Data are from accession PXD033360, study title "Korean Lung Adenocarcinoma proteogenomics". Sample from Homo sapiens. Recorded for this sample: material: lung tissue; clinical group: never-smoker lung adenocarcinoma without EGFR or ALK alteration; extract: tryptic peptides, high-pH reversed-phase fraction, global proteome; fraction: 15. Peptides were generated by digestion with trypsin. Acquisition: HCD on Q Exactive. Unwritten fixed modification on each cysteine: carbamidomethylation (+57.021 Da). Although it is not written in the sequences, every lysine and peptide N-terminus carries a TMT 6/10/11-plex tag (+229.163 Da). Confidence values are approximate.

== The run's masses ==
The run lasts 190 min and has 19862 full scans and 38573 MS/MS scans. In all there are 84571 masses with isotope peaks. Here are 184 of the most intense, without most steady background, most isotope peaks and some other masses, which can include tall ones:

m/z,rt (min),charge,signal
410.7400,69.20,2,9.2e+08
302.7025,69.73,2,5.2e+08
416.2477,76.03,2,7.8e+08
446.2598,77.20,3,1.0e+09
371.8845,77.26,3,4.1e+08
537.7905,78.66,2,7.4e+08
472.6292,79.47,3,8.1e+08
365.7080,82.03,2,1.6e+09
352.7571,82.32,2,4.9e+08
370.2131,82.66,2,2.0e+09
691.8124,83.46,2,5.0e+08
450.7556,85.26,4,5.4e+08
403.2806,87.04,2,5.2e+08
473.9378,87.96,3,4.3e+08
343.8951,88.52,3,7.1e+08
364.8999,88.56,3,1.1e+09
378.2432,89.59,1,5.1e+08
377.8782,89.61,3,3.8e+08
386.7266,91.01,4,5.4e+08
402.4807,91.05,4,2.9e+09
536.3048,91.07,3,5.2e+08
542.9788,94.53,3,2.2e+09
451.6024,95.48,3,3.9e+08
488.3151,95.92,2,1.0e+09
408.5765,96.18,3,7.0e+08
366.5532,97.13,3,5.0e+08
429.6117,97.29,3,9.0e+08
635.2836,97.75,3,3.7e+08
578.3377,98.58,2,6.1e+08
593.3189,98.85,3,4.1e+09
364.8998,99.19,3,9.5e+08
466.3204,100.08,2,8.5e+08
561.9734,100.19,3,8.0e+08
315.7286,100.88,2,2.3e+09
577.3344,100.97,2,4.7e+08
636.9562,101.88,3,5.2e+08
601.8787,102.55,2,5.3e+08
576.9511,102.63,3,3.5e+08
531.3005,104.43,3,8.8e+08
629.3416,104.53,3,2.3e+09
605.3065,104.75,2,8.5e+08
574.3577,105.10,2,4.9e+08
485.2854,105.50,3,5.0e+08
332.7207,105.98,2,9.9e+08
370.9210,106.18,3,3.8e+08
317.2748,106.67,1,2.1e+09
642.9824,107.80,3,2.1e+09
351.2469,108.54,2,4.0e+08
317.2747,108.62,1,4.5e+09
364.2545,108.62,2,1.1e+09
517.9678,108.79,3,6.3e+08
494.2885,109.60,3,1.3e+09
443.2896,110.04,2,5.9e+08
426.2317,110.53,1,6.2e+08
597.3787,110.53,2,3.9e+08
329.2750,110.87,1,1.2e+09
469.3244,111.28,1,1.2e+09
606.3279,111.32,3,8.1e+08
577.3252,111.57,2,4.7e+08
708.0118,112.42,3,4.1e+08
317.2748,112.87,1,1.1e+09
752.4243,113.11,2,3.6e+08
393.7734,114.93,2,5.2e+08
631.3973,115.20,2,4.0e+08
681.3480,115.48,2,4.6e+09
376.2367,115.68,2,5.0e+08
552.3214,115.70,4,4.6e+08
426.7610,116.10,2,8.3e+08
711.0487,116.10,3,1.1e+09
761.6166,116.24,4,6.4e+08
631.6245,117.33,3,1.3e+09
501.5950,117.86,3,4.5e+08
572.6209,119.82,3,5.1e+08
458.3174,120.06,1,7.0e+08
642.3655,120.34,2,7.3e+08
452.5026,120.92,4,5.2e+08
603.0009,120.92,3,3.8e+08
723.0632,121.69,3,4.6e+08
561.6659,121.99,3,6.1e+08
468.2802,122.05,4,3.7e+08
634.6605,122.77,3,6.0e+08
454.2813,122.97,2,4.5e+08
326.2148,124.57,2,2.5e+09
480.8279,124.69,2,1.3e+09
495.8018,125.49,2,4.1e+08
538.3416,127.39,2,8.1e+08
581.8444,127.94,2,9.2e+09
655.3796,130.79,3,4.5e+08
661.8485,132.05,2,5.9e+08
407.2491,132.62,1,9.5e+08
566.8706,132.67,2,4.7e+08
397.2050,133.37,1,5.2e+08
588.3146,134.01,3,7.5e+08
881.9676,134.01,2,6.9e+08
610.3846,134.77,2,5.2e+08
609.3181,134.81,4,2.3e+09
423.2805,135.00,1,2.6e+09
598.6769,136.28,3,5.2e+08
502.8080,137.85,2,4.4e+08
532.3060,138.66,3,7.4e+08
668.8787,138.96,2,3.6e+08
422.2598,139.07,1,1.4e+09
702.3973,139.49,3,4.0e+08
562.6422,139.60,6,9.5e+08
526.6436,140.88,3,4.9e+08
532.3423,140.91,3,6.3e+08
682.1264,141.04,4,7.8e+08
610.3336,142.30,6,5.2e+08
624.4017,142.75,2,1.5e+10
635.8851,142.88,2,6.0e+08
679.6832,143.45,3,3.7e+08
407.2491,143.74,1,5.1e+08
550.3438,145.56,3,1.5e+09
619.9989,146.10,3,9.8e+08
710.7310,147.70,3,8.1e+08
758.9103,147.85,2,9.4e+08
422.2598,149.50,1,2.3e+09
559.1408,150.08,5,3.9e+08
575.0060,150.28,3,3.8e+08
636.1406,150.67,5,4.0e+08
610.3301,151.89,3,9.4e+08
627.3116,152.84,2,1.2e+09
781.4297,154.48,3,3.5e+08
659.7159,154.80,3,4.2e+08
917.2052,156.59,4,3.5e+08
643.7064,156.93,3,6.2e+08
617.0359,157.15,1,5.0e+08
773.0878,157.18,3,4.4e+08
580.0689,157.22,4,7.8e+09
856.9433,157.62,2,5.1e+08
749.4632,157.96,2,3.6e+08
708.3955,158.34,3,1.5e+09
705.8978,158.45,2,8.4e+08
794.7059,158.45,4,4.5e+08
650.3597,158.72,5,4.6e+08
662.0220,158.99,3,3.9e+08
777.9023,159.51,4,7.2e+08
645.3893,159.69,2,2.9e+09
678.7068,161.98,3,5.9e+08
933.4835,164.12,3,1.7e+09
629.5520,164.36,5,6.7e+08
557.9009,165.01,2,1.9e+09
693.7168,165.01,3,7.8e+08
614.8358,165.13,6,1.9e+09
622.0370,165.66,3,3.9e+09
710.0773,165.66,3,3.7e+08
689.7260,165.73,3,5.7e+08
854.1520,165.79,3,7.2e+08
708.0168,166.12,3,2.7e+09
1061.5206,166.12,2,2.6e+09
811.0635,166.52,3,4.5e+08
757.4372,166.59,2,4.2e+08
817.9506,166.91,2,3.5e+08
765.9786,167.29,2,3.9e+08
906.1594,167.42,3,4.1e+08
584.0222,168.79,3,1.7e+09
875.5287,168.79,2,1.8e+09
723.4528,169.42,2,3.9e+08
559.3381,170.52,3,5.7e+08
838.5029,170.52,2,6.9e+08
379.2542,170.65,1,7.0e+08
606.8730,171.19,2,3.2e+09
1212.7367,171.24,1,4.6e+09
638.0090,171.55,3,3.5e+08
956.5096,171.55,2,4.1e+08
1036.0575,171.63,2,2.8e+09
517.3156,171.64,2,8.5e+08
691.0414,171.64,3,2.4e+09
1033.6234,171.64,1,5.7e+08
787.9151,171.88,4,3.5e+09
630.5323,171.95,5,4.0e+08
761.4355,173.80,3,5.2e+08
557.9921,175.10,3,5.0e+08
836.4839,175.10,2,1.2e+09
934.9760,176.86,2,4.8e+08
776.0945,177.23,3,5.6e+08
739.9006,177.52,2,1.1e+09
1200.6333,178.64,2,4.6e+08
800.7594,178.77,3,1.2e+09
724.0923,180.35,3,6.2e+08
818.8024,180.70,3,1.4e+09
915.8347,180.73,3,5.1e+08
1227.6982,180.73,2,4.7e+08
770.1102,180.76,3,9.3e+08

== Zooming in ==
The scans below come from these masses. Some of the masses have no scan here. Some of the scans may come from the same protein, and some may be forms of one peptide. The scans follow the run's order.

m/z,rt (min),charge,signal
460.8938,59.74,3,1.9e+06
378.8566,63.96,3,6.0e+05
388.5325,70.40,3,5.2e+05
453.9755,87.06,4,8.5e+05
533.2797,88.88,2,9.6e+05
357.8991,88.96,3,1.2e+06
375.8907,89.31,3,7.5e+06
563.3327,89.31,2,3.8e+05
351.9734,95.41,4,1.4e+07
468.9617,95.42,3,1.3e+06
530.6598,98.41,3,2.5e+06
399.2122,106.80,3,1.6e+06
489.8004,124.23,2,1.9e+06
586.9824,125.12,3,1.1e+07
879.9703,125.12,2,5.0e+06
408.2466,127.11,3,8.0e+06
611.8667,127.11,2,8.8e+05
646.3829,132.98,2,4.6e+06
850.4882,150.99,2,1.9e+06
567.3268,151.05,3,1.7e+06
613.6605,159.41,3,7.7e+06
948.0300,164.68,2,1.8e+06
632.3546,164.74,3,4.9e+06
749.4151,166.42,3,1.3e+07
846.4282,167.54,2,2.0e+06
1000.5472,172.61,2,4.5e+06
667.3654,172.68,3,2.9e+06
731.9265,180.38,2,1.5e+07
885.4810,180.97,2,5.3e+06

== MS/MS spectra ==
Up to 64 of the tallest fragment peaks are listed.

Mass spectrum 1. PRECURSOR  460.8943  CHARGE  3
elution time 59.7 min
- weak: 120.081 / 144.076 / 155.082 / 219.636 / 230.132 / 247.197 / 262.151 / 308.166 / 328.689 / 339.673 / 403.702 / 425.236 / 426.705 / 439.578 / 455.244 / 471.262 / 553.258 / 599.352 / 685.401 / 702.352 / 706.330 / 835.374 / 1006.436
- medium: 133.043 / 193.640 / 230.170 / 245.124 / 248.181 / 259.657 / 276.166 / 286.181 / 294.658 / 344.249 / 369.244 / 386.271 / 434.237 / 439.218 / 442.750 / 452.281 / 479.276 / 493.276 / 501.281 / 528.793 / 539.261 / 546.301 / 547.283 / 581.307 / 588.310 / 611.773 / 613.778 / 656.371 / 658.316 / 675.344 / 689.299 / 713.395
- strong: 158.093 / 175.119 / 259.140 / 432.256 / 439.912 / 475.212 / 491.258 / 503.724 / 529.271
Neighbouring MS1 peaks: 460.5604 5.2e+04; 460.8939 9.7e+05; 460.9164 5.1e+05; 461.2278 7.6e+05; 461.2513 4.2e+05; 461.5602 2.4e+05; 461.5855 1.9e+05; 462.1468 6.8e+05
Putative peptide: RCCQDGVTR
Estimated confidence: 0.99
Lower-ranked matches: none
Protein: Complement C4-A (C4A, P0C0L4) (or a close relative)
Fragment matches: 133.043 -> immonium C(cam), 158.093 -> y1-NH3, 175.119 -> y1, 193.640 -> b1²⁺, 230.170 -> intact tag, 259.140 -> y2-NH3, 276.166 -> y2, 386.271 -> b1, 432.256 -> y4, 475.212 -> b5²⁺, 503.724 -> b6²⁺, 529.271 -> b2-NH3, 546.301 -> b2, 547.283 -> y5, 553.258 -> b7²⁺, 658.316 -> y6-NH3, 675.344 -> y6, 689.299 -> b3-NH3, 706.330 -> b3, 835.374 -> y7, 1006.436 -> b6

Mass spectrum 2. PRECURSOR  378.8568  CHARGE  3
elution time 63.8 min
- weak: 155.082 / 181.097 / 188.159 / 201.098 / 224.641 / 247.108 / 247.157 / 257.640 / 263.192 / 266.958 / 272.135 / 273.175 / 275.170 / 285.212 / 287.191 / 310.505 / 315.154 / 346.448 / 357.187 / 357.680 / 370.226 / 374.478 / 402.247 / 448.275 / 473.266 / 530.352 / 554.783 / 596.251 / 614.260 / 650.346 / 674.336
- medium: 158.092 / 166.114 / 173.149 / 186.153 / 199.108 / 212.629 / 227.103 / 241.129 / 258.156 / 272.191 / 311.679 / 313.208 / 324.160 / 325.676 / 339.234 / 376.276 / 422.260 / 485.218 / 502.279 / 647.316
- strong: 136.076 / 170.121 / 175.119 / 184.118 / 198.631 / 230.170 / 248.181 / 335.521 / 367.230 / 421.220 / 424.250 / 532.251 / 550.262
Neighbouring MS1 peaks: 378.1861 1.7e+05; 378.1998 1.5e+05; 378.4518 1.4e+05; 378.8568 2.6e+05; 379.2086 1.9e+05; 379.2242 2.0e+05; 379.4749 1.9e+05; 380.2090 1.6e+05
Putative peptide: HGPEYM(ox)R
Estimated confidence: 0.95
Lower-ranked matches: none
Protein: Hemopexin (HPX, P02790)
Fragment matches: 136.076 -> immonium Y, 158.092 -> y1-NH3, 175.119 -> y1, 184.118 -> b1²⁺, 212.629 -> b2²⁺, 230.170 -> intact tag, 258.156 -> y2-CH4SO, 325.676 -> b4²⁺, 339.234 -> a1, 367.230 -> b1, 421.220 -> y3-CH4SO, 424.250 -> b2, 485.218 -> y3, 550.262 -> y4-CH4SO, 596.251 -> y4-H2O, 614.260 -> y4, 647.316 -> y5-CH4SO, 650.346 -> b4

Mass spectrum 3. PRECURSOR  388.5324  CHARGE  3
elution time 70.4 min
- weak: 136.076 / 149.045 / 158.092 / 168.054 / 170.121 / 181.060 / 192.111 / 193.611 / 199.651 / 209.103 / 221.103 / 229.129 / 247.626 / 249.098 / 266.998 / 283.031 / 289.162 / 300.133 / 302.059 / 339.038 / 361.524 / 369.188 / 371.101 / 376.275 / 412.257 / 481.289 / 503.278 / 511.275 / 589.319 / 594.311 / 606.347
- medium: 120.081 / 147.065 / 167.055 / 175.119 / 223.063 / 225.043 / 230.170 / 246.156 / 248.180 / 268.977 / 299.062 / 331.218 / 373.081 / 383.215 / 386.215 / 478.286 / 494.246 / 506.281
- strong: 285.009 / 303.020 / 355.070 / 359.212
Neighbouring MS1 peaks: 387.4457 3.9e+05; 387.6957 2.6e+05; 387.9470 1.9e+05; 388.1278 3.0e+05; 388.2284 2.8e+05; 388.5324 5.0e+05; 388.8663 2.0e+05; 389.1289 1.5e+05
Putative peptide: EFM(ox)QHAR
Estimated confidence: 0.99
Lower-ranked matches: none
Protein: Large ribosomal subunit protein mL45 (MRPL45, Q9BRJ2)
Fragment matches: 120.081 -> immonium F, 158.092 -> y1-NH3, 175.119 -> y1, 192.111 -> y3²⁺, 229.129 -> y2-NH3, 230.170 -> intact tag, 246.156 -> y2, 247.626 -> y4-NH3²⁺, 331.218 -> a1, 359.212 -> b1, 383.215 -> y3, 478.286 -> a2, 494.246 -> y4-NH3, 506.281 -> b2, 511.275 -> y4, 589.319 -> b3-CH4SO, 594.311 -> y5-CH4SO

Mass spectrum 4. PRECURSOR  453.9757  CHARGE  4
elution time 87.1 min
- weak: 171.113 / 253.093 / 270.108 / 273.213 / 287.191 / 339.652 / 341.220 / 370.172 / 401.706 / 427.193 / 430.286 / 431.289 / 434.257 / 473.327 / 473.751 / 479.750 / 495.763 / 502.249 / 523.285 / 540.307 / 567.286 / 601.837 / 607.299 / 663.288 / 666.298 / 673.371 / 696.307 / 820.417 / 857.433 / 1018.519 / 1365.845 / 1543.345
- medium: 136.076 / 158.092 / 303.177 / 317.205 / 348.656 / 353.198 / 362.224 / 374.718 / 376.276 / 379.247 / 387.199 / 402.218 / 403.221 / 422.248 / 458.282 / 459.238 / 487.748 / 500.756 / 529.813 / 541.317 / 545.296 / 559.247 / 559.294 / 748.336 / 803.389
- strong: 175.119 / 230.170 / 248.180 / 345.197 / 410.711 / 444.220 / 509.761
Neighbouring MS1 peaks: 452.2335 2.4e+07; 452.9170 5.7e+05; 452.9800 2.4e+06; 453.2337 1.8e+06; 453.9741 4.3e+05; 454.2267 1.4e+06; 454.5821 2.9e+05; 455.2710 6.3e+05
Putative peptide: GFRDDPTVHDGPDR
Estimated confidence: 0.99
Lower-ranked matches: none
Protein: Inositol hexakisphosphate kinase 1 (IP6K1, Q92551)
Fragment matches: 158.092 -> y1-NH3, 175.119 -> y1, 230.170 -> intact tag, 253.093 -> int HD, 270.108 -> int DGP, 287.191 -> b1, 339.652 -> y6-H2O²⁺, 348.656 -> y6²⁺, 353.198 -> b4²⁺, 370.172 -> y10³⁺, 387.199 -> y3, 401.706 -> b5-H2O²⁺, 410.711 -> b5²⁺, 427.193 -> y4-NH3, 434.257 -> b2, 444.220 -> y4, 459.238 -> b6²⁺, 500.756 -> b7-H2O²⁺, 509.761 -> b7²⁺, 559.247 -> y5, 559.294 -> b8²⁺, 696.307 -> y6, 803.389 -> b5-NH3, 820.417 -> b5, 1018.519 -> b7

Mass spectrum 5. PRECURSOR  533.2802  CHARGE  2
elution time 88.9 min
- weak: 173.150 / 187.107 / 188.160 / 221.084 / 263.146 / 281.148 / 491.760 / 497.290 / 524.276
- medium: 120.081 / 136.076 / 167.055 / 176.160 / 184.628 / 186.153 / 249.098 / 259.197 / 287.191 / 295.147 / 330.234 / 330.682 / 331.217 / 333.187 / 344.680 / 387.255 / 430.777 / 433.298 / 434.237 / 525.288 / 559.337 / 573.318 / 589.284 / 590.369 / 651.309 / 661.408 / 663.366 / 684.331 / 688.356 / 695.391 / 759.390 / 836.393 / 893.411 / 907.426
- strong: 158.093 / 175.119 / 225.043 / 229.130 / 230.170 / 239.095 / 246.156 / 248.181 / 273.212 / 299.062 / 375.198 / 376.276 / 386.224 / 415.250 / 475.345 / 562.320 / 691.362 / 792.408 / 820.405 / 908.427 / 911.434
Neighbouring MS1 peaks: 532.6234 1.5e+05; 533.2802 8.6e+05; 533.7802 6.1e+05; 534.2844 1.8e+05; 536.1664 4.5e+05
Putative peptide: GQFEEAR
Estimated confidence: 0.98
Lower-ranked matches: none
Protein: Probable inactive tRNA-specific adenosine deaminase-like protein 3 (ADAT3, Q96EY9)
Fragment matches: 120.081 -> immonium F, 158.093 -> y1-NH3, 175.119 -> y1, 229.130 -> y2-NH3, 230.170 -> intact tag, 246.156 -> y2, 259.197 -> a1, 287.191 -> b1, 375.198 -> y3, 387.255 -> a2, 415.250 -> b2, 524.276 -> prec-H2O²⁺, 562.320 -> b3, 651.309 -> y5, 663.366 -> a4, 691.362 -> b4, 792.408 -> a5, 820.405 -> b5

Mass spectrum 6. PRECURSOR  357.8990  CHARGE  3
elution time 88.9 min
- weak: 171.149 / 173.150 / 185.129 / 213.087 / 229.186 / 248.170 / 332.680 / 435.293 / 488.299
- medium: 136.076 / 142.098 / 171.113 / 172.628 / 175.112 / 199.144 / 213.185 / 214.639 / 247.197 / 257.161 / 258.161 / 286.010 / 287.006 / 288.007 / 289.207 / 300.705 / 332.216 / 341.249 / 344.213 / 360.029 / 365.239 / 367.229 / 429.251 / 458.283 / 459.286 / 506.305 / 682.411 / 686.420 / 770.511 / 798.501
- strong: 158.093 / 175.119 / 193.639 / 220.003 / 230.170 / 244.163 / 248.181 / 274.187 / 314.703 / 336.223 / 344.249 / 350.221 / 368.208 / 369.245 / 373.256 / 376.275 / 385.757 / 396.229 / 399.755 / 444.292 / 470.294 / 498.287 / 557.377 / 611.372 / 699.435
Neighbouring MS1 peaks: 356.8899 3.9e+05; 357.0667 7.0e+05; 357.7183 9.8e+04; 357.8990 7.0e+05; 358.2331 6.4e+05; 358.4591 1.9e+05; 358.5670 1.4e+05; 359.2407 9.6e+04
Putative peptide: RELAVVR
Estimated confidence: 0.99
Lower-ranked matches: none
Protein: EVI5-like protein (EVI5L, Q96CN4)
Fragment matches: 158.093 -> y1-NH3, 171.113 -> int AV, 171.149 -> int VV-CO, 175.119 -> y1, 185.129 -> int LA, 193.639 -> b1²⁺, 199.144 -> int VV, 230.170 -> intact tag, 257.161 -> y2-NH3, 258.161 -> b2²⁺, 274.187 -> y2, 314.703 -> b3²⁺, 350.221 -> b4²⁺, 373.256 -> y3, 399.755 -> b5²⁺, 444.292 -> y4, 498.287 -> b2-NH3, 557.377 -> y5, 611.372 -> b3-NH3, 682.411 -> b4-NH3, 686.420 -> y6, 699.435 -> b4, 770.511 -> a5, 798.501 -> b5

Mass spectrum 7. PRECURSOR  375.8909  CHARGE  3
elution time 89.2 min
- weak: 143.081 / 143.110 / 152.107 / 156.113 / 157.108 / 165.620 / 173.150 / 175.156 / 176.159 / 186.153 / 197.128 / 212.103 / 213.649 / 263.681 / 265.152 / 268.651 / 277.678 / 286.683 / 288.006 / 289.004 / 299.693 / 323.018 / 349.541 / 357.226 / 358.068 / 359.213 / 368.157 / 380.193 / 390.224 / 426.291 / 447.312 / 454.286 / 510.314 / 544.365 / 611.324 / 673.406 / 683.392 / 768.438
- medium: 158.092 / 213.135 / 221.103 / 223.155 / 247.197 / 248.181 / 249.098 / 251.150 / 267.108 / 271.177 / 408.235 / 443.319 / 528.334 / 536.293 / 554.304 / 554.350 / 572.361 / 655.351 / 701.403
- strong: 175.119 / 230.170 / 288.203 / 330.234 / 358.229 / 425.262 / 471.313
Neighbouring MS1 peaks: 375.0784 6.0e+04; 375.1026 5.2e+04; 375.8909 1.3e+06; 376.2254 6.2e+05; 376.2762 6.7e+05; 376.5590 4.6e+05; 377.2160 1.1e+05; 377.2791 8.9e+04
Putative peptide: QLTEHLR
Estimated confidence: 0.99
Lower-ranked matches: none
Protein: Coiled-coil domain-containing protein 22 (CCDC22, O60826) (or a close relative)
Fragment matches: 157.108 -> y1-H2O, 158.092 -> y1-NH3, 175.119 -> y1, 213.135 -> y3²⁺, 223.155 -> int HL-CO, 230.170 -> intact tag, 249.098 -> int EH-H2O, 251.150 -> int HL, 267.108 -> int EH, 268.651 -> y4-H2O²⁺, 271.177 -> y2-NH3, 288.203 -> y2, 330.234 -> a1, 358.229 -> b1, 368.157 -> int TEH, 380.193 -> int EHL, 408.235 -> y3-NH3, 425.262 -> y3, 443.319 -> a2, 454.286 -> b2-NH3, 471.313 -> b2, 536.293 -> y4-H2O, 544.365 -> a3, 554.304 -> y4, 554.350 -> b3-H2O, 572.361 -> b3, 655.351 -> y5, 673.406 -> a4, 683.392 -> b4-H2O, 701.403 -> b4, 768.438 -> y6

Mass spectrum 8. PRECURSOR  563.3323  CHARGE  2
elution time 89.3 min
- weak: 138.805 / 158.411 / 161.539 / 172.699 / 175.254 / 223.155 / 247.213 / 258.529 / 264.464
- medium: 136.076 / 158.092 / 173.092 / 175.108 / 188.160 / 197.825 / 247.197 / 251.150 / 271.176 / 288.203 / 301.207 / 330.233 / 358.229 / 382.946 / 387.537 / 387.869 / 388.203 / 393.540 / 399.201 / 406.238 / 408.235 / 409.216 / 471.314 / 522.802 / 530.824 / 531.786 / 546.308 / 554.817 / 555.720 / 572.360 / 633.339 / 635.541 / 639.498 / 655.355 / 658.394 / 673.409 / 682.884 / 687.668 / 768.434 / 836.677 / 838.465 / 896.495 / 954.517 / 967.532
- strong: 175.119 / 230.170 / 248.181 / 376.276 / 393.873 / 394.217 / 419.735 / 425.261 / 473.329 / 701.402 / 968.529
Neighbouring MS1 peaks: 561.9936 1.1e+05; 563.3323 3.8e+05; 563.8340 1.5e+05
The same neutral mass as scan 7, in a different charge state and at about the same time. Recurring here: that scan's b2, b3, b4, y1, y2, y3, y5 and y6.
Putative peptide: QLTEHLR
Estimated confidence: 0.99
Lower-ranked matches: none
Protein: Coiled-coil domain-containing protein 22 (CCDC22, O60826) (or a close relative)
Fragment matches: 158.092 -> y1-NH3, 175.119 -> y1, 230.170 -> intact tag, 271.176 -> y2-NH3, 288.203 -> y2, 330.233 -> a1, 358.229 -> b1, 408.235 -> y3-NH3, 419.735 -> b5²⁺, 425.261 -> y3, 471.314 -> b2, 554.817 -> prec-NH3²⁺, 572.360 -> b3, 655.355 -> y5, 673.409 -> a4, 701.402 -> b4, 768.434 -> y6, 838.465 -> b5

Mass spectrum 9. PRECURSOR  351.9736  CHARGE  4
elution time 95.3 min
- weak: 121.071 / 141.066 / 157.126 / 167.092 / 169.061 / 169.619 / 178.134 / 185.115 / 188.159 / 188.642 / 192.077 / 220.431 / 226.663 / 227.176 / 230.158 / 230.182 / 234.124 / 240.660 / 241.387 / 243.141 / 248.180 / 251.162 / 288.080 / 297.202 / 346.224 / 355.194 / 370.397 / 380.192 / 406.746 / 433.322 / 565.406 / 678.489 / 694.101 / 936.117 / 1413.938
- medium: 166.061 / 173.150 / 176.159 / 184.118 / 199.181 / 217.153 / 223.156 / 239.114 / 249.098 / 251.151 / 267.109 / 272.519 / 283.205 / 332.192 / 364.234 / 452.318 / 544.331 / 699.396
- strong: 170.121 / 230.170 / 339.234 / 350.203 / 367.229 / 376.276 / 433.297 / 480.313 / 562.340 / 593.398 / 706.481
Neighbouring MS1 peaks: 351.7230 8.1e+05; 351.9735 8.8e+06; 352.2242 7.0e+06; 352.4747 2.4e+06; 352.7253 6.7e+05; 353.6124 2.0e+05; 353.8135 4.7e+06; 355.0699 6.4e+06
Putative peptide: HLLLHEGK
Estimated confidence: 0.99
Lower-ranked matches: none
Protein: Complement C4-A (C4A, P0C0L4) (or a close relative)
Fragment matches: 184.118 -> b1²⁺, 188.642 -> y1²⁺, 199.181 -> int LL-CO, 217.153 -> y2²⁺, 223.156 -> int LH-CO, 227.176 -> int LL, 230.170 -> intact tag, 239.114 -> int HE-CO, 240.660 -> b2²⁺, 249.098 -> int HE-H2O, 251.151 -> int LH, 267.109 -> int HE, 297.202 -> b3²⁺, 339.234 -> a1, 350.203 -> y4²⁺, 364.234 -> int LLH, 367.229 -> b1, 376.276 -> y1, 380.192 -> int LHE, 406.746 -> y5²⁺, 433.297 -> y2, 452.318 -> a2, 480.313 -> b2, 544.331 -> y3-H2O, 562.340 -> y3, 565.406 -> a3, 593.398 -> b3, 678.489 -> a4, 699.396 -> y4, 706.481 -> b4

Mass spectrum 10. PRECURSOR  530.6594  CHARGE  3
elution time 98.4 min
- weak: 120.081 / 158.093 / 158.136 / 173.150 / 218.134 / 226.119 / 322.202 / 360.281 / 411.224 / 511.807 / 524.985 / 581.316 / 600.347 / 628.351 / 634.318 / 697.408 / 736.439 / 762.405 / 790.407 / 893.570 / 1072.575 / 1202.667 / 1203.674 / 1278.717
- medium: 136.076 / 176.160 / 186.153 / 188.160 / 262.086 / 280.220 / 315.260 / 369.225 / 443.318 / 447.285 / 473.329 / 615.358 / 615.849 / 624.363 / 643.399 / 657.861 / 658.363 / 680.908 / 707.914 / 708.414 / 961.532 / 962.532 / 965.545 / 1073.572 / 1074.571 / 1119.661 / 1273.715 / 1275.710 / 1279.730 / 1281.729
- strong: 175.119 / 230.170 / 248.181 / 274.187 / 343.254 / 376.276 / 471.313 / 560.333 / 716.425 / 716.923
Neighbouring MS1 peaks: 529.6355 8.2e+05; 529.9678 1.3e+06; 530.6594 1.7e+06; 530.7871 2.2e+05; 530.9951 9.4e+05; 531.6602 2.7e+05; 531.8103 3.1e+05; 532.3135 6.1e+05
Putative peptide: LQPECKK
Estimated confidence: 0.95
Lower-ranked matches: none
Protein: Golgi apparatus protein 1 (GLG1, Q92896)
Fragment matches: 230.170 -> intact tag, 315.260 -> a1, 343.254 -> b1, 376.276 -> y1, 443.318 -> a2, 447.285 -> y3²⁺, 471.313 -> b2, 511.807 -> y4²⁺, 524.985 -> prec-NH3³⁺, 560.333 -> y5²⁺, 615.358 -> y6-H2O²⁺, 615.849 -> y6-NH3²⁺, 624.363 -> y6²⁺, 697.408 -> b4, 893.570 -> y3, 1119.661 -> y5

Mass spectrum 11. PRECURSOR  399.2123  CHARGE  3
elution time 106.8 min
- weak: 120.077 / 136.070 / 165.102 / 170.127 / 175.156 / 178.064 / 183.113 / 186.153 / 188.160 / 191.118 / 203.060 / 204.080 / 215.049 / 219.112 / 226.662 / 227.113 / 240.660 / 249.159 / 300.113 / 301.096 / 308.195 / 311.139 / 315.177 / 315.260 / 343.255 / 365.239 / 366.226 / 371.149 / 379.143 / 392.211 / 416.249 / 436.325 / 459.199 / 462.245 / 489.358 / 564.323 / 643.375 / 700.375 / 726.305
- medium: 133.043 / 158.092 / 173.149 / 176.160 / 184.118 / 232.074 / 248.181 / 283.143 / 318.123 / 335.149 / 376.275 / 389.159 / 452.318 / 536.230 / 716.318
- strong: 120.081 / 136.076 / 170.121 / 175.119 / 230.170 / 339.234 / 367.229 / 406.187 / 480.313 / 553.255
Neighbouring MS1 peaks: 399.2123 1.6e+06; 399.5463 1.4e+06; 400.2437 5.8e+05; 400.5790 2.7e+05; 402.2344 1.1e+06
Putative peptide: HLYFACR
Estimated confidence: 0.99
Lower-ranked matches: none
Protein: Golgi apparatus protein 1 (GLG1, Q92896)
Fragment matches: 120.081 -> immonium F, 133.043 -> immonium C(cam), 136.076 -> immonium Y, 158.092 -> y1-NH3, 175.119 -> y1, 184.118 -> b1²⁺, 191.118 -> int FA-CO, 204.080 -> int AC-CO, 219.112 -> int FA, 230.170 -> intact tag, 232.074 -> int AC, 240.660 -> b2²⁺, 283.143 -> int YF-CO, 311.139 -> int YF, 318.123 -> y2-NH3, 335.149 -> y2, 339.234 -> a1, 367.229 -> b1, 379.143 -> int FAC, 389.159 -> y3-NH3, 406.187 -> y3, 452.318 -> a2, 480.313 -> b2, 536.230 -> y4-NH3, 553.255 -> y4, 643.375 -> b3, 716.318 -> y5

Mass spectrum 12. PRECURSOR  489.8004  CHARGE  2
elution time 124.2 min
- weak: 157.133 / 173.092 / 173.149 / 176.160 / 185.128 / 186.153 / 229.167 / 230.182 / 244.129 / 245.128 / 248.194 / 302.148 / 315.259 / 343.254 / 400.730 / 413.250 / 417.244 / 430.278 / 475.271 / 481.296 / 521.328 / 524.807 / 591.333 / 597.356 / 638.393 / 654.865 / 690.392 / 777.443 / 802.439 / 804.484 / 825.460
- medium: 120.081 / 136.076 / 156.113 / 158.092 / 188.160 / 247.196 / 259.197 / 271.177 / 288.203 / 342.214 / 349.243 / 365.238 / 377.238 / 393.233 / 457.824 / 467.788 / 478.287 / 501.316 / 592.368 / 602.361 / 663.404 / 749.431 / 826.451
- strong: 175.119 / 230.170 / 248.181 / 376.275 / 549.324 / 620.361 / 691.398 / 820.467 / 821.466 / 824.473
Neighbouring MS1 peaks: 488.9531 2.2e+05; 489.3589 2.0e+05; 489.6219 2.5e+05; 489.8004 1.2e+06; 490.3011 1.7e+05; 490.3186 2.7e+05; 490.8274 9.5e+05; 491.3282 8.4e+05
Putative peptide: FTAAALR
Estimated confidence: 0.99
Lower-ranked matches: none
Protein: N-acetyllactosaminide beta-1,3-N-acetylglucosaminyltransferase 3 (B3GNT3, Q9Y2A9)
Fragment matches: 120.081 -> immonium F, 157.133 -> int AL-CO, 158.092 -> y1-NH3, 173.092 -> int TA, 175.119 -> y1, 185.128 -> int AL, 230.170 -> intact tag, 244.129 -> int TAA, 271.177 -> y2-NH3, 288.203 -> y2, 342.214 -> y3-NH3, 349.243 -> a1, 377.238 -> b1, 413.250 -> y4-NH3, 430.278 -> y4, 478.287 -> b2, 501.316 -> y5, 521.328 -> a3, 549.324 -> b3, 592.368 -> a4, 602.361 -> y6, 620.361 -> b4, 663.404 -> a5, 691.398 -> b5, 804.484 -> b6

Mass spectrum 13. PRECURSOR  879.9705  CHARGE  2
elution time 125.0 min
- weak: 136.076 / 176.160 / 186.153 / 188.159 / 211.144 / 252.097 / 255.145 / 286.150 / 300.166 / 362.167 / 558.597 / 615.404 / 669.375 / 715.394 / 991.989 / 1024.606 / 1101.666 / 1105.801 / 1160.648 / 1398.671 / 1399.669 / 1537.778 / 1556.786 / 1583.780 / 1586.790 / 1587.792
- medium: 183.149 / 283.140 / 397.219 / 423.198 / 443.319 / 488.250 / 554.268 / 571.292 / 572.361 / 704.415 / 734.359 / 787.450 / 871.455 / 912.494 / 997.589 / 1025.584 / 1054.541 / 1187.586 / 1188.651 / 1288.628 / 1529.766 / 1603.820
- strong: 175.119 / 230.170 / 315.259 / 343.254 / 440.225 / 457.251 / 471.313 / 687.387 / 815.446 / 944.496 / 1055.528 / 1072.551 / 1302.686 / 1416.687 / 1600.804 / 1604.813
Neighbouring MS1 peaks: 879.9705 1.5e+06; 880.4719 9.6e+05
Putative peptide: LQTDQPIYNPGQR
Estimated confidence: 0.99
Lower-ranked matches: none
Protein: Complement C4-A (C4A, P0C0L4) (or a close relative)
Fragment matches: 136.076 -> immonium Y, 175.119 -> y1, 183.149 -> int PI-CO, 211.144 -> int PI, 230.170 -> intact tag, 283.140 -> int PGQ, 286.150 -> y2-NH3, 315.259 -> a1, 343.254 -> b1, 440.225 -> y4-NH3, 443.319 -> a2, 457.251 -> y4, 471.313 -> b2, 488.250 -> int PIYN, 554.268 -> y5-NH3, 571.292 -> y5, 572.361 -> b3, 669.375 -> b4-H2O, 687.387 -> b4, 734.359 -> y6, 787.450 -> a5, 815.446 -> b5, 871.455 -> prec-NH3²⁺, 912.494 -> b6, 944.496 -> y8, 997.589 -> a7, 1025.584 -> b7, 1055.528 -> y9-NH3, 1072.551 -> y9, 1160.648 -> a8, 1187.586 -> y10, 1188.651 -> b8, 1288.628 -> y11, 1302.686 -> b9, 1398.671 -> y12-H2O, 1399.669 -> y12-NH3, 1416.687 -> y12

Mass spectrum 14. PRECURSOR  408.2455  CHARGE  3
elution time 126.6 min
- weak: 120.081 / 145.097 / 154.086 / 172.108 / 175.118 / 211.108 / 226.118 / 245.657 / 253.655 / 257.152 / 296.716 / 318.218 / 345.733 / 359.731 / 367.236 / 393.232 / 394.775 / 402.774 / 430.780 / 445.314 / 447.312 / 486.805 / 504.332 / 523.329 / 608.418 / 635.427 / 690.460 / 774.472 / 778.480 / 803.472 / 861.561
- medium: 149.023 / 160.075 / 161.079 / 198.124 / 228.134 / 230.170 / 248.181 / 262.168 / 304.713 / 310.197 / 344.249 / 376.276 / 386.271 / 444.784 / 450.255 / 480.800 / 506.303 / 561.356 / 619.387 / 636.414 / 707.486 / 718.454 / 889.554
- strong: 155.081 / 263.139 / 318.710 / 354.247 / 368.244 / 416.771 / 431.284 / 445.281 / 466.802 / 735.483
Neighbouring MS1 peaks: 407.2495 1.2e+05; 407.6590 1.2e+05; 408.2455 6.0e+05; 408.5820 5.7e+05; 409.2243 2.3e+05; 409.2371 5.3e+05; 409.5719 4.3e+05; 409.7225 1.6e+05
Putative peptide: RHLVPGAPF
Estimated confidence: 0.99
Lower-ranked matches: none
Protein: Complement C4-A (C4A, P0C0L4) (or a close relative)
Fragment matches: 120.081 -> immonium F, 155.081 -> int PG, 226.118 -> int PGA, 230.170 -> intact tag, 253.655 -> b2-NH3²⁺, 262.168 -> b2²⁺, 263.139 -> y2, 310.197 -> b3-NH3²⁺, 318.710 -> b3²⁺, 359.731 -> b4-NH3²⁺, 367.236 -> int LVPG, 368.244 -> b4²⁺, 386.271 -> b1, 416.771 -> b5²⁺, 445.281 -> b6²⁺, 480.800 -> b7²⁺, 506.303 -> b2-NH3, 523.329 -> b2, 608.418 -> a3, 619.387 -> b3-NH3, 636.414 -> b3, 707.486 -> a4, 718.454 -> b4-NH3, 735.483 -> b4, 861.561 -> a6, 889.554 -> b6

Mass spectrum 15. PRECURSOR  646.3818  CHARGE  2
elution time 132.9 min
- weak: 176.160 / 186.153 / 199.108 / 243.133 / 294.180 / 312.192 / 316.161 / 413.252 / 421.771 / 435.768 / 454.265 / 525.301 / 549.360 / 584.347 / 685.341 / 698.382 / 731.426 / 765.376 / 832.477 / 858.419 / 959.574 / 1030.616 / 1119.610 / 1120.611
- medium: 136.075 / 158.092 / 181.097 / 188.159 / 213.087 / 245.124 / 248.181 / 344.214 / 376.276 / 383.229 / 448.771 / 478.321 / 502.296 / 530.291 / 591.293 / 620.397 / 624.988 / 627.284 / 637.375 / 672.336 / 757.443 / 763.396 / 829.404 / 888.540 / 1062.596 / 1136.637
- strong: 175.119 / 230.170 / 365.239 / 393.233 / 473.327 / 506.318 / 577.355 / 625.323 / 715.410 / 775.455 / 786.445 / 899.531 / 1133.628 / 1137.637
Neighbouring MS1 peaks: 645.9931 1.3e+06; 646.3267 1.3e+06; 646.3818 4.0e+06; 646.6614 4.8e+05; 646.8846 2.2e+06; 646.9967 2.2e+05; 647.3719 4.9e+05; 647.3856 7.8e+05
Putative peptide: YLAPTLAASR
Estimated confidence: 0.99
Lower-ranked matches: none
Protein: Complement C4-A (C4A, P0C0L4) (or a close relative)
Fragment matches: 136.075 -> immonium Y, 158.092 -> y1-NH3, 175.119 -> y1, 181.097 -> int PT-H2O, 199.108 -> int PT, 230.170 -> intact tag, 245.124 -> y2-NH3, 294.180 -> int PTL-H2O, 312.192 -> int PTL, 316.161 -> y3-NH3, 365.239 -> a1, 383.229 -> int LAPT, 393.233 -> b1, 454.265 -> int PTLAA, 478.321 -> a2, 506.318 -> b2, 549.360 -> a3, 577.355 -> b3, 637.375 -> prec-H2O²⁺, 698.382 -> y7-NH3, 715.410 -> y7, 757.443 -> b5-H2O, 775.455 -> b5, 786.445 -> y8, 888.540 -> b6, 899.531 -> y9, 959.574 -> b7, 1030.616 -> b8

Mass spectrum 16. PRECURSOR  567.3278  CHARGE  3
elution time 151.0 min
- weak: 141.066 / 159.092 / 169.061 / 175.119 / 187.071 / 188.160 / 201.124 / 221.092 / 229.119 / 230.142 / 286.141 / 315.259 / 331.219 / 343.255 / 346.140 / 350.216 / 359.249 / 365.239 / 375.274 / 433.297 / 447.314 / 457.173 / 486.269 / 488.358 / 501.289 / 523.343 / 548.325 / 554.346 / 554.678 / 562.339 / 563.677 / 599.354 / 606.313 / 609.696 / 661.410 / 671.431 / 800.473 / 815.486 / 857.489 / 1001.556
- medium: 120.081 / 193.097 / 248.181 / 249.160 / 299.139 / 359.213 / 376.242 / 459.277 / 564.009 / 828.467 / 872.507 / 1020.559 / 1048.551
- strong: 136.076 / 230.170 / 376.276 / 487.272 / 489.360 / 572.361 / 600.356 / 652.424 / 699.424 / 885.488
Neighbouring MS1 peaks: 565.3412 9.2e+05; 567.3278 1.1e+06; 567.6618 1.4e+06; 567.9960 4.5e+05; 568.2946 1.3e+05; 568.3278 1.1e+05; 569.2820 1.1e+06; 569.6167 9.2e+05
Putative peptide: EQIVEGYYLK
Estimated confidence: 0.99
Lower-ranked matches: none
Protein: Ras GTPase-activating protein 1 (RASA1, P20936)
Fragment matches: 136.076 -> immonium Y, 169.061 -> int EG-H2O, 187.071 -> int EG, 193.097 -> int GY-CO, 201.124 -> int VE-CO, 221.092 -> int GY, 229.119 -> int VE, 230.170 -> intact tag, 286.141 -> int VEG, 331.219 -> a1, 359.213 -> b1, 359.249 -> y1-NH3, 376.276 -> y1, 459.277 -> a2, 487.272 -> b2, 489.360 -> y2, 572.361 -> a3, 600.356 -> b3, 652.424 -> y3, 671.431 -> a4, 699.424 -> b4, 800.473 -> a5, 815.486 -> y4, 828.467 -> b5, 857.489 -> a6, 872.507 -> y5, 885.488 -> b6, 1001.556 -> y6, 1020.559 -> a7, 1048.551 -> b7

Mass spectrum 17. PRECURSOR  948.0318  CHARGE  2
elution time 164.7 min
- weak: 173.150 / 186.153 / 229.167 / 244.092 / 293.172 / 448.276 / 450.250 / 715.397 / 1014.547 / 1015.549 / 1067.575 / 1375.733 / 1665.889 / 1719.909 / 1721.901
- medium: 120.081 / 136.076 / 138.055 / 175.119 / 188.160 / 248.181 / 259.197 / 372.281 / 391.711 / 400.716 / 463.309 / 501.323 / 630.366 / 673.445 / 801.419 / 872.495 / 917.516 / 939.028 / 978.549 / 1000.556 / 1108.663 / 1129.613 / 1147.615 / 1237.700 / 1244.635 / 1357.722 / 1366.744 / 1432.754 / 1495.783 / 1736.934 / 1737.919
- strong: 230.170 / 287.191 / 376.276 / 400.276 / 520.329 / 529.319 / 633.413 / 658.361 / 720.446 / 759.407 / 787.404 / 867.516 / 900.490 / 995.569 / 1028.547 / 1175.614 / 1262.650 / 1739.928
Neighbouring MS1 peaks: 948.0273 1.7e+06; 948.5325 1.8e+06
Putative peptide: GLEEELQFSLGSK
Estimated confidence: 0.99
Lower-ranked matches: none
Protein: Complement C4-A (C4A, P0C0L4) (or a close relative)
Fragment matches: 120.081 -> immonium F, 230.170 -> intact tag, 259.197 -> a1, 287.191 -> b1, 372.281 -> a2, 376.276 -> y1, 400.276 -> b2, 463.309 -> y2, 501.323 -> a3, 520.329 -> y3, 529.319 -> b3, 630.366 -> a4, 633.413 -> y4, 658.361 -> b4, 720.446 -> y5, 759.407 -> a5, 787.404 -> b5, 867.516 -> y6, 872.495 -> a6, 900.490 -> b6, 939.028 -> prec-H2O²⁺, 978.549 -> y7-NH3, 995.569 -> y7, 1000.556 -> a7, 1028.547 -> b7, 1108.663 -> y8, 1147.615 -> a8, 1175.614 -> b8, 1237.700 -> y9, 1244.635 -> b9-H2O, 1262.650 -> b9, 1357.722 -> b10-H2O, 1366.744 -> y10, 1375.733 -> b10, 1432.754 -> b11, 1495.783 -> y11

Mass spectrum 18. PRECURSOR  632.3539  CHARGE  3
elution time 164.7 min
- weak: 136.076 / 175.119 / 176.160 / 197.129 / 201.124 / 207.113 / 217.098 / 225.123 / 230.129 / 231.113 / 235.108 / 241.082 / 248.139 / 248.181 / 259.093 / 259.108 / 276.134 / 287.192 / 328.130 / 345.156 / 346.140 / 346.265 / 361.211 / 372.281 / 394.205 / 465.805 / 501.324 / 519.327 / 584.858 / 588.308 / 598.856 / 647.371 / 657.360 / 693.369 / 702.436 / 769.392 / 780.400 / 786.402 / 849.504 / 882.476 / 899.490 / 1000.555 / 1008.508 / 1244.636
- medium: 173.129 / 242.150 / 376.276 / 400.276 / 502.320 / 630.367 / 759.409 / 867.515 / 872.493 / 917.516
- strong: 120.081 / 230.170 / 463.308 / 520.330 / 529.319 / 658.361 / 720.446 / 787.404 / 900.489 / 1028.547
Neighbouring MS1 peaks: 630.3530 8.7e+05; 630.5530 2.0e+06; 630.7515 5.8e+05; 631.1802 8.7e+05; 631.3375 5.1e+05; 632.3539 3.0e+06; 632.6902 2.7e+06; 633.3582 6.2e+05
Same neutral mass as scan 17, in a different charge state and at about the same time. The peaks in common include scan 17's b5, b6, b7, y1, y2, y3, y5 and y6.
Putative peptide: GLEEELQFSLGSK
Estimated confidence: 0.99
Lower-ranked matches: none
Protein: Complement C4-A (C4A, P0C0L4) (or a close relative)
Fragment matches: 120.081 -> immonium F, 173.129 -> int SL-CO, 201.124 -> int SL, 207.113 -> int FS-CO, 217.098 -> int FS-H2O, 230.170 -> intact tag, 235.108 -> int FS, 241.082 -> int EE-H2O, 242.150 -> int LQ, 248.139 -> int QF-CO, 259.093 -> int EE, 276.134 -> int QF, 287.192 -> b1, 372.281 -> a2, 376.276 -> y1, 400.276 -> b2, 463.308 -> y2, 501.324 -> a3, 502.320 -> y3-H2O, 520.330 -> y3, 529.319 -> b3, 630.367 -> a4, 658.361 -> b4, 702.436 -> y5-H2O, 720.446 -> y5, 759.409 -> a5, 769.392 -> b5-H2O, 787.404 -> b5, 849.504 -> y6-H2O, 867.515 -> y6, 872.493 -> a6, 882.476 -> b6-H2O, 900.489 -> b6, 1000.555 -> a7, 1028.547 -> b7, 1244.636 -> b9-H2O

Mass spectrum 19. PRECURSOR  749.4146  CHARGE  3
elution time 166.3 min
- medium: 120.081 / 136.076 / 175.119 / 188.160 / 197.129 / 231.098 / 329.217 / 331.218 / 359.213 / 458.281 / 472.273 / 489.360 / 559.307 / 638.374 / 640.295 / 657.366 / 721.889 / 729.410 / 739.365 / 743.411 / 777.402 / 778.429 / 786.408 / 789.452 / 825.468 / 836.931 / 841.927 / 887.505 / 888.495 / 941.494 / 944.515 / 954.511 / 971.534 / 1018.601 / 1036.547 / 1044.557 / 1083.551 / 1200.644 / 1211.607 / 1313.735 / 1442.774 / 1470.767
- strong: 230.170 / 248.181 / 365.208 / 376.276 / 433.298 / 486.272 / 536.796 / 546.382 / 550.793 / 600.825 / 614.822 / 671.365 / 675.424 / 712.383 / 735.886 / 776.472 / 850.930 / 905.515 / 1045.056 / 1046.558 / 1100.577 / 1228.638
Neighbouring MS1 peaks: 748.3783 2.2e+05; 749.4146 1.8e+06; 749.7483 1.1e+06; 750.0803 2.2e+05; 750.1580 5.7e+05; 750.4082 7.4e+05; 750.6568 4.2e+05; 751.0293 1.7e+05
Putative peptide: EVRDLEEQIETELGK
Estimated confidence: 0.99
Lower-ranked matches: none
Protein: Coiled-coil domain-containing protein 22 (CCDC22, O60826)
Fragment matches: 230.170 -> intact tag, 231.098 -> int ET, 331.218 -> a1, 359.213 -> b1, 365.208 -> b4²⁺, 376.276 -> y1, 433.298 -> y2, 458.281 -> b2, 486.272 -> b6²⁺, 546.382 -> y3, 550.793 -> b7²⁺, 614.822 -> b8²⁺, 671.365 -> b9²⁺, 675.424 -> y4, 712.383 -> b4-NH3, 729.410 -> b4, 735.886 -> b10²⁺, 743.411 -> prec-H2O³⁺, 776.472 -> y5, 777.402 -> b11-H2O²⁺, 786.408 -> b11²⁺, 825.468 -> b5-NH3, 841.927 -> b12-H2O²⁺, 850.930 -> b12²⁺, 887.505 -> y6-H2O, 888.495 -> y6-NH3, 905.515 -> y6, 944.515 -> y14²⁺, 954.511 -> b6-NH3, 971.534 -> b6, 1018.601 -> y7, 1083.551 -> b7-NH3, 1100.577 -> b7, 1200.644 -> a8, 1211.607 -> b8-NH3, 1228.638 -> b8, 1442.774 -> a10, 1470.767 -> b10

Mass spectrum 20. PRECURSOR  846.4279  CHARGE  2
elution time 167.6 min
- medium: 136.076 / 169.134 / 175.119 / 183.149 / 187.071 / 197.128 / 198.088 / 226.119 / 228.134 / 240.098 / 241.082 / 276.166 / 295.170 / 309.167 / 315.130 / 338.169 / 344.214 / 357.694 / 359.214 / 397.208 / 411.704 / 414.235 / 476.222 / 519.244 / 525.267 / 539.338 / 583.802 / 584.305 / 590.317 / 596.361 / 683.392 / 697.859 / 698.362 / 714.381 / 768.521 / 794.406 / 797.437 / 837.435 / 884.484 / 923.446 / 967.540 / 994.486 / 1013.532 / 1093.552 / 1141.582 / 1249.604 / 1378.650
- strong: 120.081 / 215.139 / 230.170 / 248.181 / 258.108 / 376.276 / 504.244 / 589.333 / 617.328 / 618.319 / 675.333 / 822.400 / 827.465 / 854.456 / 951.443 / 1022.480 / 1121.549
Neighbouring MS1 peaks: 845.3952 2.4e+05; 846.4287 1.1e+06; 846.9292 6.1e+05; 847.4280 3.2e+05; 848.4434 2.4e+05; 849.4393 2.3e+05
Putative peptide: ECVGFEAVQEVPV
Estimated confidence: 0.99
Lower-ranked matches: none
Protein: Complement C4-A (C4A, P0C0L4) (or a close relative)
Fragment matches: 120.081 -> immonium F, 197.128 -> y2-H2O, 215.139 -> y2, 230.170 -> intact tag, 359.214 -> b1, 519.244 -> b2, 590.317 -> a3, 675.333 -> b4, 794.406 -> a5, 822.400 -> b5, 923.446 -> a6, 951.443 -> b6, 994.486 -> a7, 1022.480 -> b7, 1093.552 -> a8, 1121.549 -> b8, 1249.604 -> b9, 1378.650 -> b10

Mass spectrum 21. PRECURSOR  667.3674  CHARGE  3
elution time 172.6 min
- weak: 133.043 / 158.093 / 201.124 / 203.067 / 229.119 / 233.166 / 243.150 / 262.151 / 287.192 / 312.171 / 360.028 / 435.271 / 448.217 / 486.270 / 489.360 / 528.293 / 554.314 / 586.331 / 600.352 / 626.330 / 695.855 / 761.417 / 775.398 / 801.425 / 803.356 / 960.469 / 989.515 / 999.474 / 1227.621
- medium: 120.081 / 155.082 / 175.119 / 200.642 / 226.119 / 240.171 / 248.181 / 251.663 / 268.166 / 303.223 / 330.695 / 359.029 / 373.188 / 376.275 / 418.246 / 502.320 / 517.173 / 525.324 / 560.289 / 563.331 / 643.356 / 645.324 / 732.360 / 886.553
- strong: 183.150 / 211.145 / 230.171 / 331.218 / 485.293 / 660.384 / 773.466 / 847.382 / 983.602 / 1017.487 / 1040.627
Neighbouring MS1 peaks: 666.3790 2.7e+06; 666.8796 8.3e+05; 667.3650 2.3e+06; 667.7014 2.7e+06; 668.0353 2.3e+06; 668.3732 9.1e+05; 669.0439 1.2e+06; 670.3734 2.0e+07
Putative peptide: TPGCSDLGPLIPQFLR
Estimated confidence: 0.99
Lower-ranked matches: none
Protein: Integrator complex assembly factor BRAT1 (BRAT1, Q6PJG6)
Fragment matches: 120.081 -> immonium F, 133.043 -> immonium C(cam), 155.082 -> int PG, 158.093 -> y1-NH3, 175.119 -> y1, 183.150 -> int PL-CO, 201.124 -> int DL-CO, 203.067 -> int SD, 211.145 -> int PL, 226.119 -> int PQ, 229.119 -> int DL, 230.171 -> intact tag, 268.166 -> int LGP, 303.223 -> a1, 330.695 -> y5²⁺, 331.218 -> b1, 373.188 -> int PQF, 418.246 -> y3-NH3, 435.271 -> y3, 485.293 -> b3, 486.270 -> int IPQF, 517.173 -> int PGCSD, 563.331 -> y4, 643.356 -> y5-NH3, 645.324 -> b4, 660.384 -> y5, 732.360 -> b5, 773.466 -> y6, 847.382 -> b6, 886.553 -> y7, 960.469 -> b7, 983.602 -> y8, 999.474 -> b8-H2O, 1017.487 -> b8, 1040.627 -> y9, 1227.621 -> b10

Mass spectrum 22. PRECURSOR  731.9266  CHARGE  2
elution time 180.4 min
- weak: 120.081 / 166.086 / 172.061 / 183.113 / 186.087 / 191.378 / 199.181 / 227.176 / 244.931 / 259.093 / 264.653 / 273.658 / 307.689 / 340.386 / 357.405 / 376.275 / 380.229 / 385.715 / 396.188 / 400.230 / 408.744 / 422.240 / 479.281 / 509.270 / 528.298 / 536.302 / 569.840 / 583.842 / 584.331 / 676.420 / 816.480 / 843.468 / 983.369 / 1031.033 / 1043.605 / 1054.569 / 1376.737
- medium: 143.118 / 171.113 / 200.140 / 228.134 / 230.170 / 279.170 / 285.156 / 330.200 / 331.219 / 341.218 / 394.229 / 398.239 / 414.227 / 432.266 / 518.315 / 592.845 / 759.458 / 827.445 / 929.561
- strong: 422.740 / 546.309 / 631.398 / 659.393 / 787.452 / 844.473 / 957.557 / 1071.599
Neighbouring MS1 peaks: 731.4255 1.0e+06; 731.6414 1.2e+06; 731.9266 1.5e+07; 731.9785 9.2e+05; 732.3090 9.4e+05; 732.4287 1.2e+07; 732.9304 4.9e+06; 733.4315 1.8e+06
Putative peptide: TTNIQGINLLF
Estimated confidence: 0.99
Lower-ranked matches: none
Protein: Complement C4-A (C4A, P0C0L4) (or a close relative)
Fragment matches: 120.081 -> immonium F, 143.118 -> int GI-CO, 166.086 -> y1, 171.113 -> int GI, 186.087 -> int QG, 199.181 -> int LL-CO, 200.140 -> int NI-CO, 227.176 -> int LL, 228.134 -> int NI, 230.170 -> intact tag, 279.170 -> y2, 285.156 -> int GIN, 331.219 -> b1, 341.218 -> int INL, 398.239 -> int GINL, 432.266 -> b2, 518.315 -> a3, 528.298 -> b3-H2O, 546.309 -> b3, 631.398 -> a4, 659.393 -> b4, 759.458 -> a5, 787.452 -> b5, 816.480 -> a6, 827.445 -> b6-NH3, 844.473 -> b6, 929.561 -> a7, 957.557 -> b7, 1043.605 -> a8, 1054.569 -> b8-NH3, 1071.599 -> b8

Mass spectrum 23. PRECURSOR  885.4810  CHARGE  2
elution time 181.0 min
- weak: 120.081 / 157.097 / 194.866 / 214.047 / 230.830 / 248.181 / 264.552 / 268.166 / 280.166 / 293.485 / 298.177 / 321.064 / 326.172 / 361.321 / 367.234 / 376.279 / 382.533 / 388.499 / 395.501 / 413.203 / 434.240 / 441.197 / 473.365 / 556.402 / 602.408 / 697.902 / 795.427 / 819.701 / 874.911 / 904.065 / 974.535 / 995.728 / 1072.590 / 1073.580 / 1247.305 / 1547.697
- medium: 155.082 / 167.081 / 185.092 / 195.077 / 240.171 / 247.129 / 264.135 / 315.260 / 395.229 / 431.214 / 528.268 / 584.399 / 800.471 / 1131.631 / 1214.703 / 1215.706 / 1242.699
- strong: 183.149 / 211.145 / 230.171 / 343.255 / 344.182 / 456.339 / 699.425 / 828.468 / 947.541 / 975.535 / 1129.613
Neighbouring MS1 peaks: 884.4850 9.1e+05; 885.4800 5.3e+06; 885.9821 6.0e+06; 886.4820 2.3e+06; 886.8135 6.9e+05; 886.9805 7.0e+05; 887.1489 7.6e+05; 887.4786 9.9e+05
Putative peptide: LLQDEFPGIPSPLD
Estimated confidence: 0.99
Lower-ranked matches: none
Protein: Hemopexin (HPX, P02790)
Fragment matches: 120.081 -> immonium F, 155.082 -> int PG, 157.097 -> int PS-CO, 167.081 -> int PS-H2O, 183.149 -> int IP-CO, 185.092 -> int PS, 211.145 -> int IP, 230.171 -> intact tag, 247.129 -> y2, 268.166 -> int PGI, 280.166 -> int IPS-H2O, 298.177 -> int IPS, 315.260 -> a1, 326.172 -> y3-H2O, 343.255 -> b1, 344.182 -> y3, 395.229 -> int IPSP, 413.203 -> y4-H2O, 431.214 -> y4, 456.339 -> b2, 528.268 -> y5, 556.402 -> a3, 584.399 -> b3, 699.425 -> b4, 795.427 -> y8, 800.471 -> a5, 828.468 -> b5, 947.541 -> a6, 975.535 -> b6, 1072.590 -> b7, 1129.613 -> b8, 1214.703 -> a9, 1215.706 -> a9+i, 1242.699 -> b9

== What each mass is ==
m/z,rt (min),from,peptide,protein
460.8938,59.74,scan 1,RCCQDGVTR,C4A (or a close relative)
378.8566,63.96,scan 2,HGPEYM(ox)R,HPX
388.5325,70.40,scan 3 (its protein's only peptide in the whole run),EFM(ox)QHAR,MRPL45 (rests on one peptide)
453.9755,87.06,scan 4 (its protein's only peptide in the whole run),GFRDDPTVHDGPDR,IP6K1 (rests on one peptide)
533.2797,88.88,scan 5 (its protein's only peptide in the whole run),GQFEEAR,ADAT3 (rests on one peptide)
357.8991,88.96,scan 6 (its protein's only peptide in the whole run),RELAVVR,EVI5L (rests on one peptide)
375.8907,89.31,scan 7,QLTEHLR,CCDC22 (or a close relative)
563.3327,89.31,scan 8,QLTEHLR,CCDC22 (or a close relative)
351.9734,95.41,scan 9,HLLLHEGK,C4A (or a close relative)
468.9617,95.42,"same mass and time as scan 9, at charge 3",HLLLHEGK,C4A (or a close relative)
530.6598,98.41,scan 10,LQPECKK,GLG1
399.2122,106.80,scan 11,HLYFACR,GLG1
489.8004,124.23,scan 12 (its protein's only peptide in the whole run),FTAAALR,B3GNT3 (rests on one peptide)
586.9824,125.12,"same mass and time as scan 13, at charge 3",LQTDQPIYNPGQR,C4A (or a close relative)
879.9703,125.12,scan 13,LQTDQPIYNPGQR,C4A (or a close relative)
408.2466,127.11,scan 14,RHLVPGAPF,C4A (or a close relative)
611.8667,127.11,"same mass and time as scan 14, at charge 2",RHLVPGAPF,C4A (or a close relative)
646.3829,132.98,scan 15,YLAPTLAASR,C4A (or a close relative)
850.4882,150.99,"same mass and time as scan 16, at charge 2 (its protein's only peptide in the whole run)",EQIVEGYYLK,RASA1 (rests on one peptide)
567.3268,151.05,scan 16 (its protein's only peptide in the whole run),EQIVEGYYLK,RASA1 (rests on one peptide)
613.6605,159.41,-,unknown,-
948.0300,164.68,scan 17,GLEEELQFSLGSK,C4A (or a close relative)
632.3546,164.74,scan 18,GLEEELQFSLGSK,C4A (or a close relative)
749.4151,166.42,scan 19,EVRDLEEQIETELGK,CCDC22
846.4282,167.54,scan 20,ECVGFEAVQEVPV,C4A (or a close relative)
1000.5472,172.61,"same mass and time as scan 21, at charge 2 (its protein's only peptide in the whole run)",TPGCSDLGPLIPQFLR,BRAT1 (rests on one peptide)
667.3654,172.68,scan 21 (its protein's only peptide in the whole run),TPGCSDLGPLIPQFLR,BRAT1 (rests on one peptide)
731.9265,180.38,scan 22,TTNIQGINLLF,C4A (or a close relative)
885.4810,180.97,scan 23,LLQDEFPGIPSPLD,HPX

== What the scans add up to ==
- Scans 1, 9, 13, 14, 15, 17, 18, 20 and 22: 8 peptides of Complement C4-A (C4A, P0C0L4). These scans cover residues 124-134, 143-155, 376-384, 701-709, 1017-1026, 1271-1278, 1353-1365 and 1534-1546 of its 1744 residues. Each could also come from a close relative.
- Scans 2 and 23: 2 peptides of Hemopexin (HPX, P02790). These scans cover residues 131-144 and 250-256 of its 462 residues.
- Scans 7, 8 and 19: 2 peptides of Coiled-coil domain-containing protein 22 (CCDC22, O60826). These scans cover residues 251-257 and 583-597 of its 627 residues. 1 of the peptides could also come from a close relative.
- Scans 10 and 11: 2 peptides of Golgi apparatus protein 1 (GLG1, Q92896). These scans cover residues 311-317 and 1104-1110 of its 1179 residues.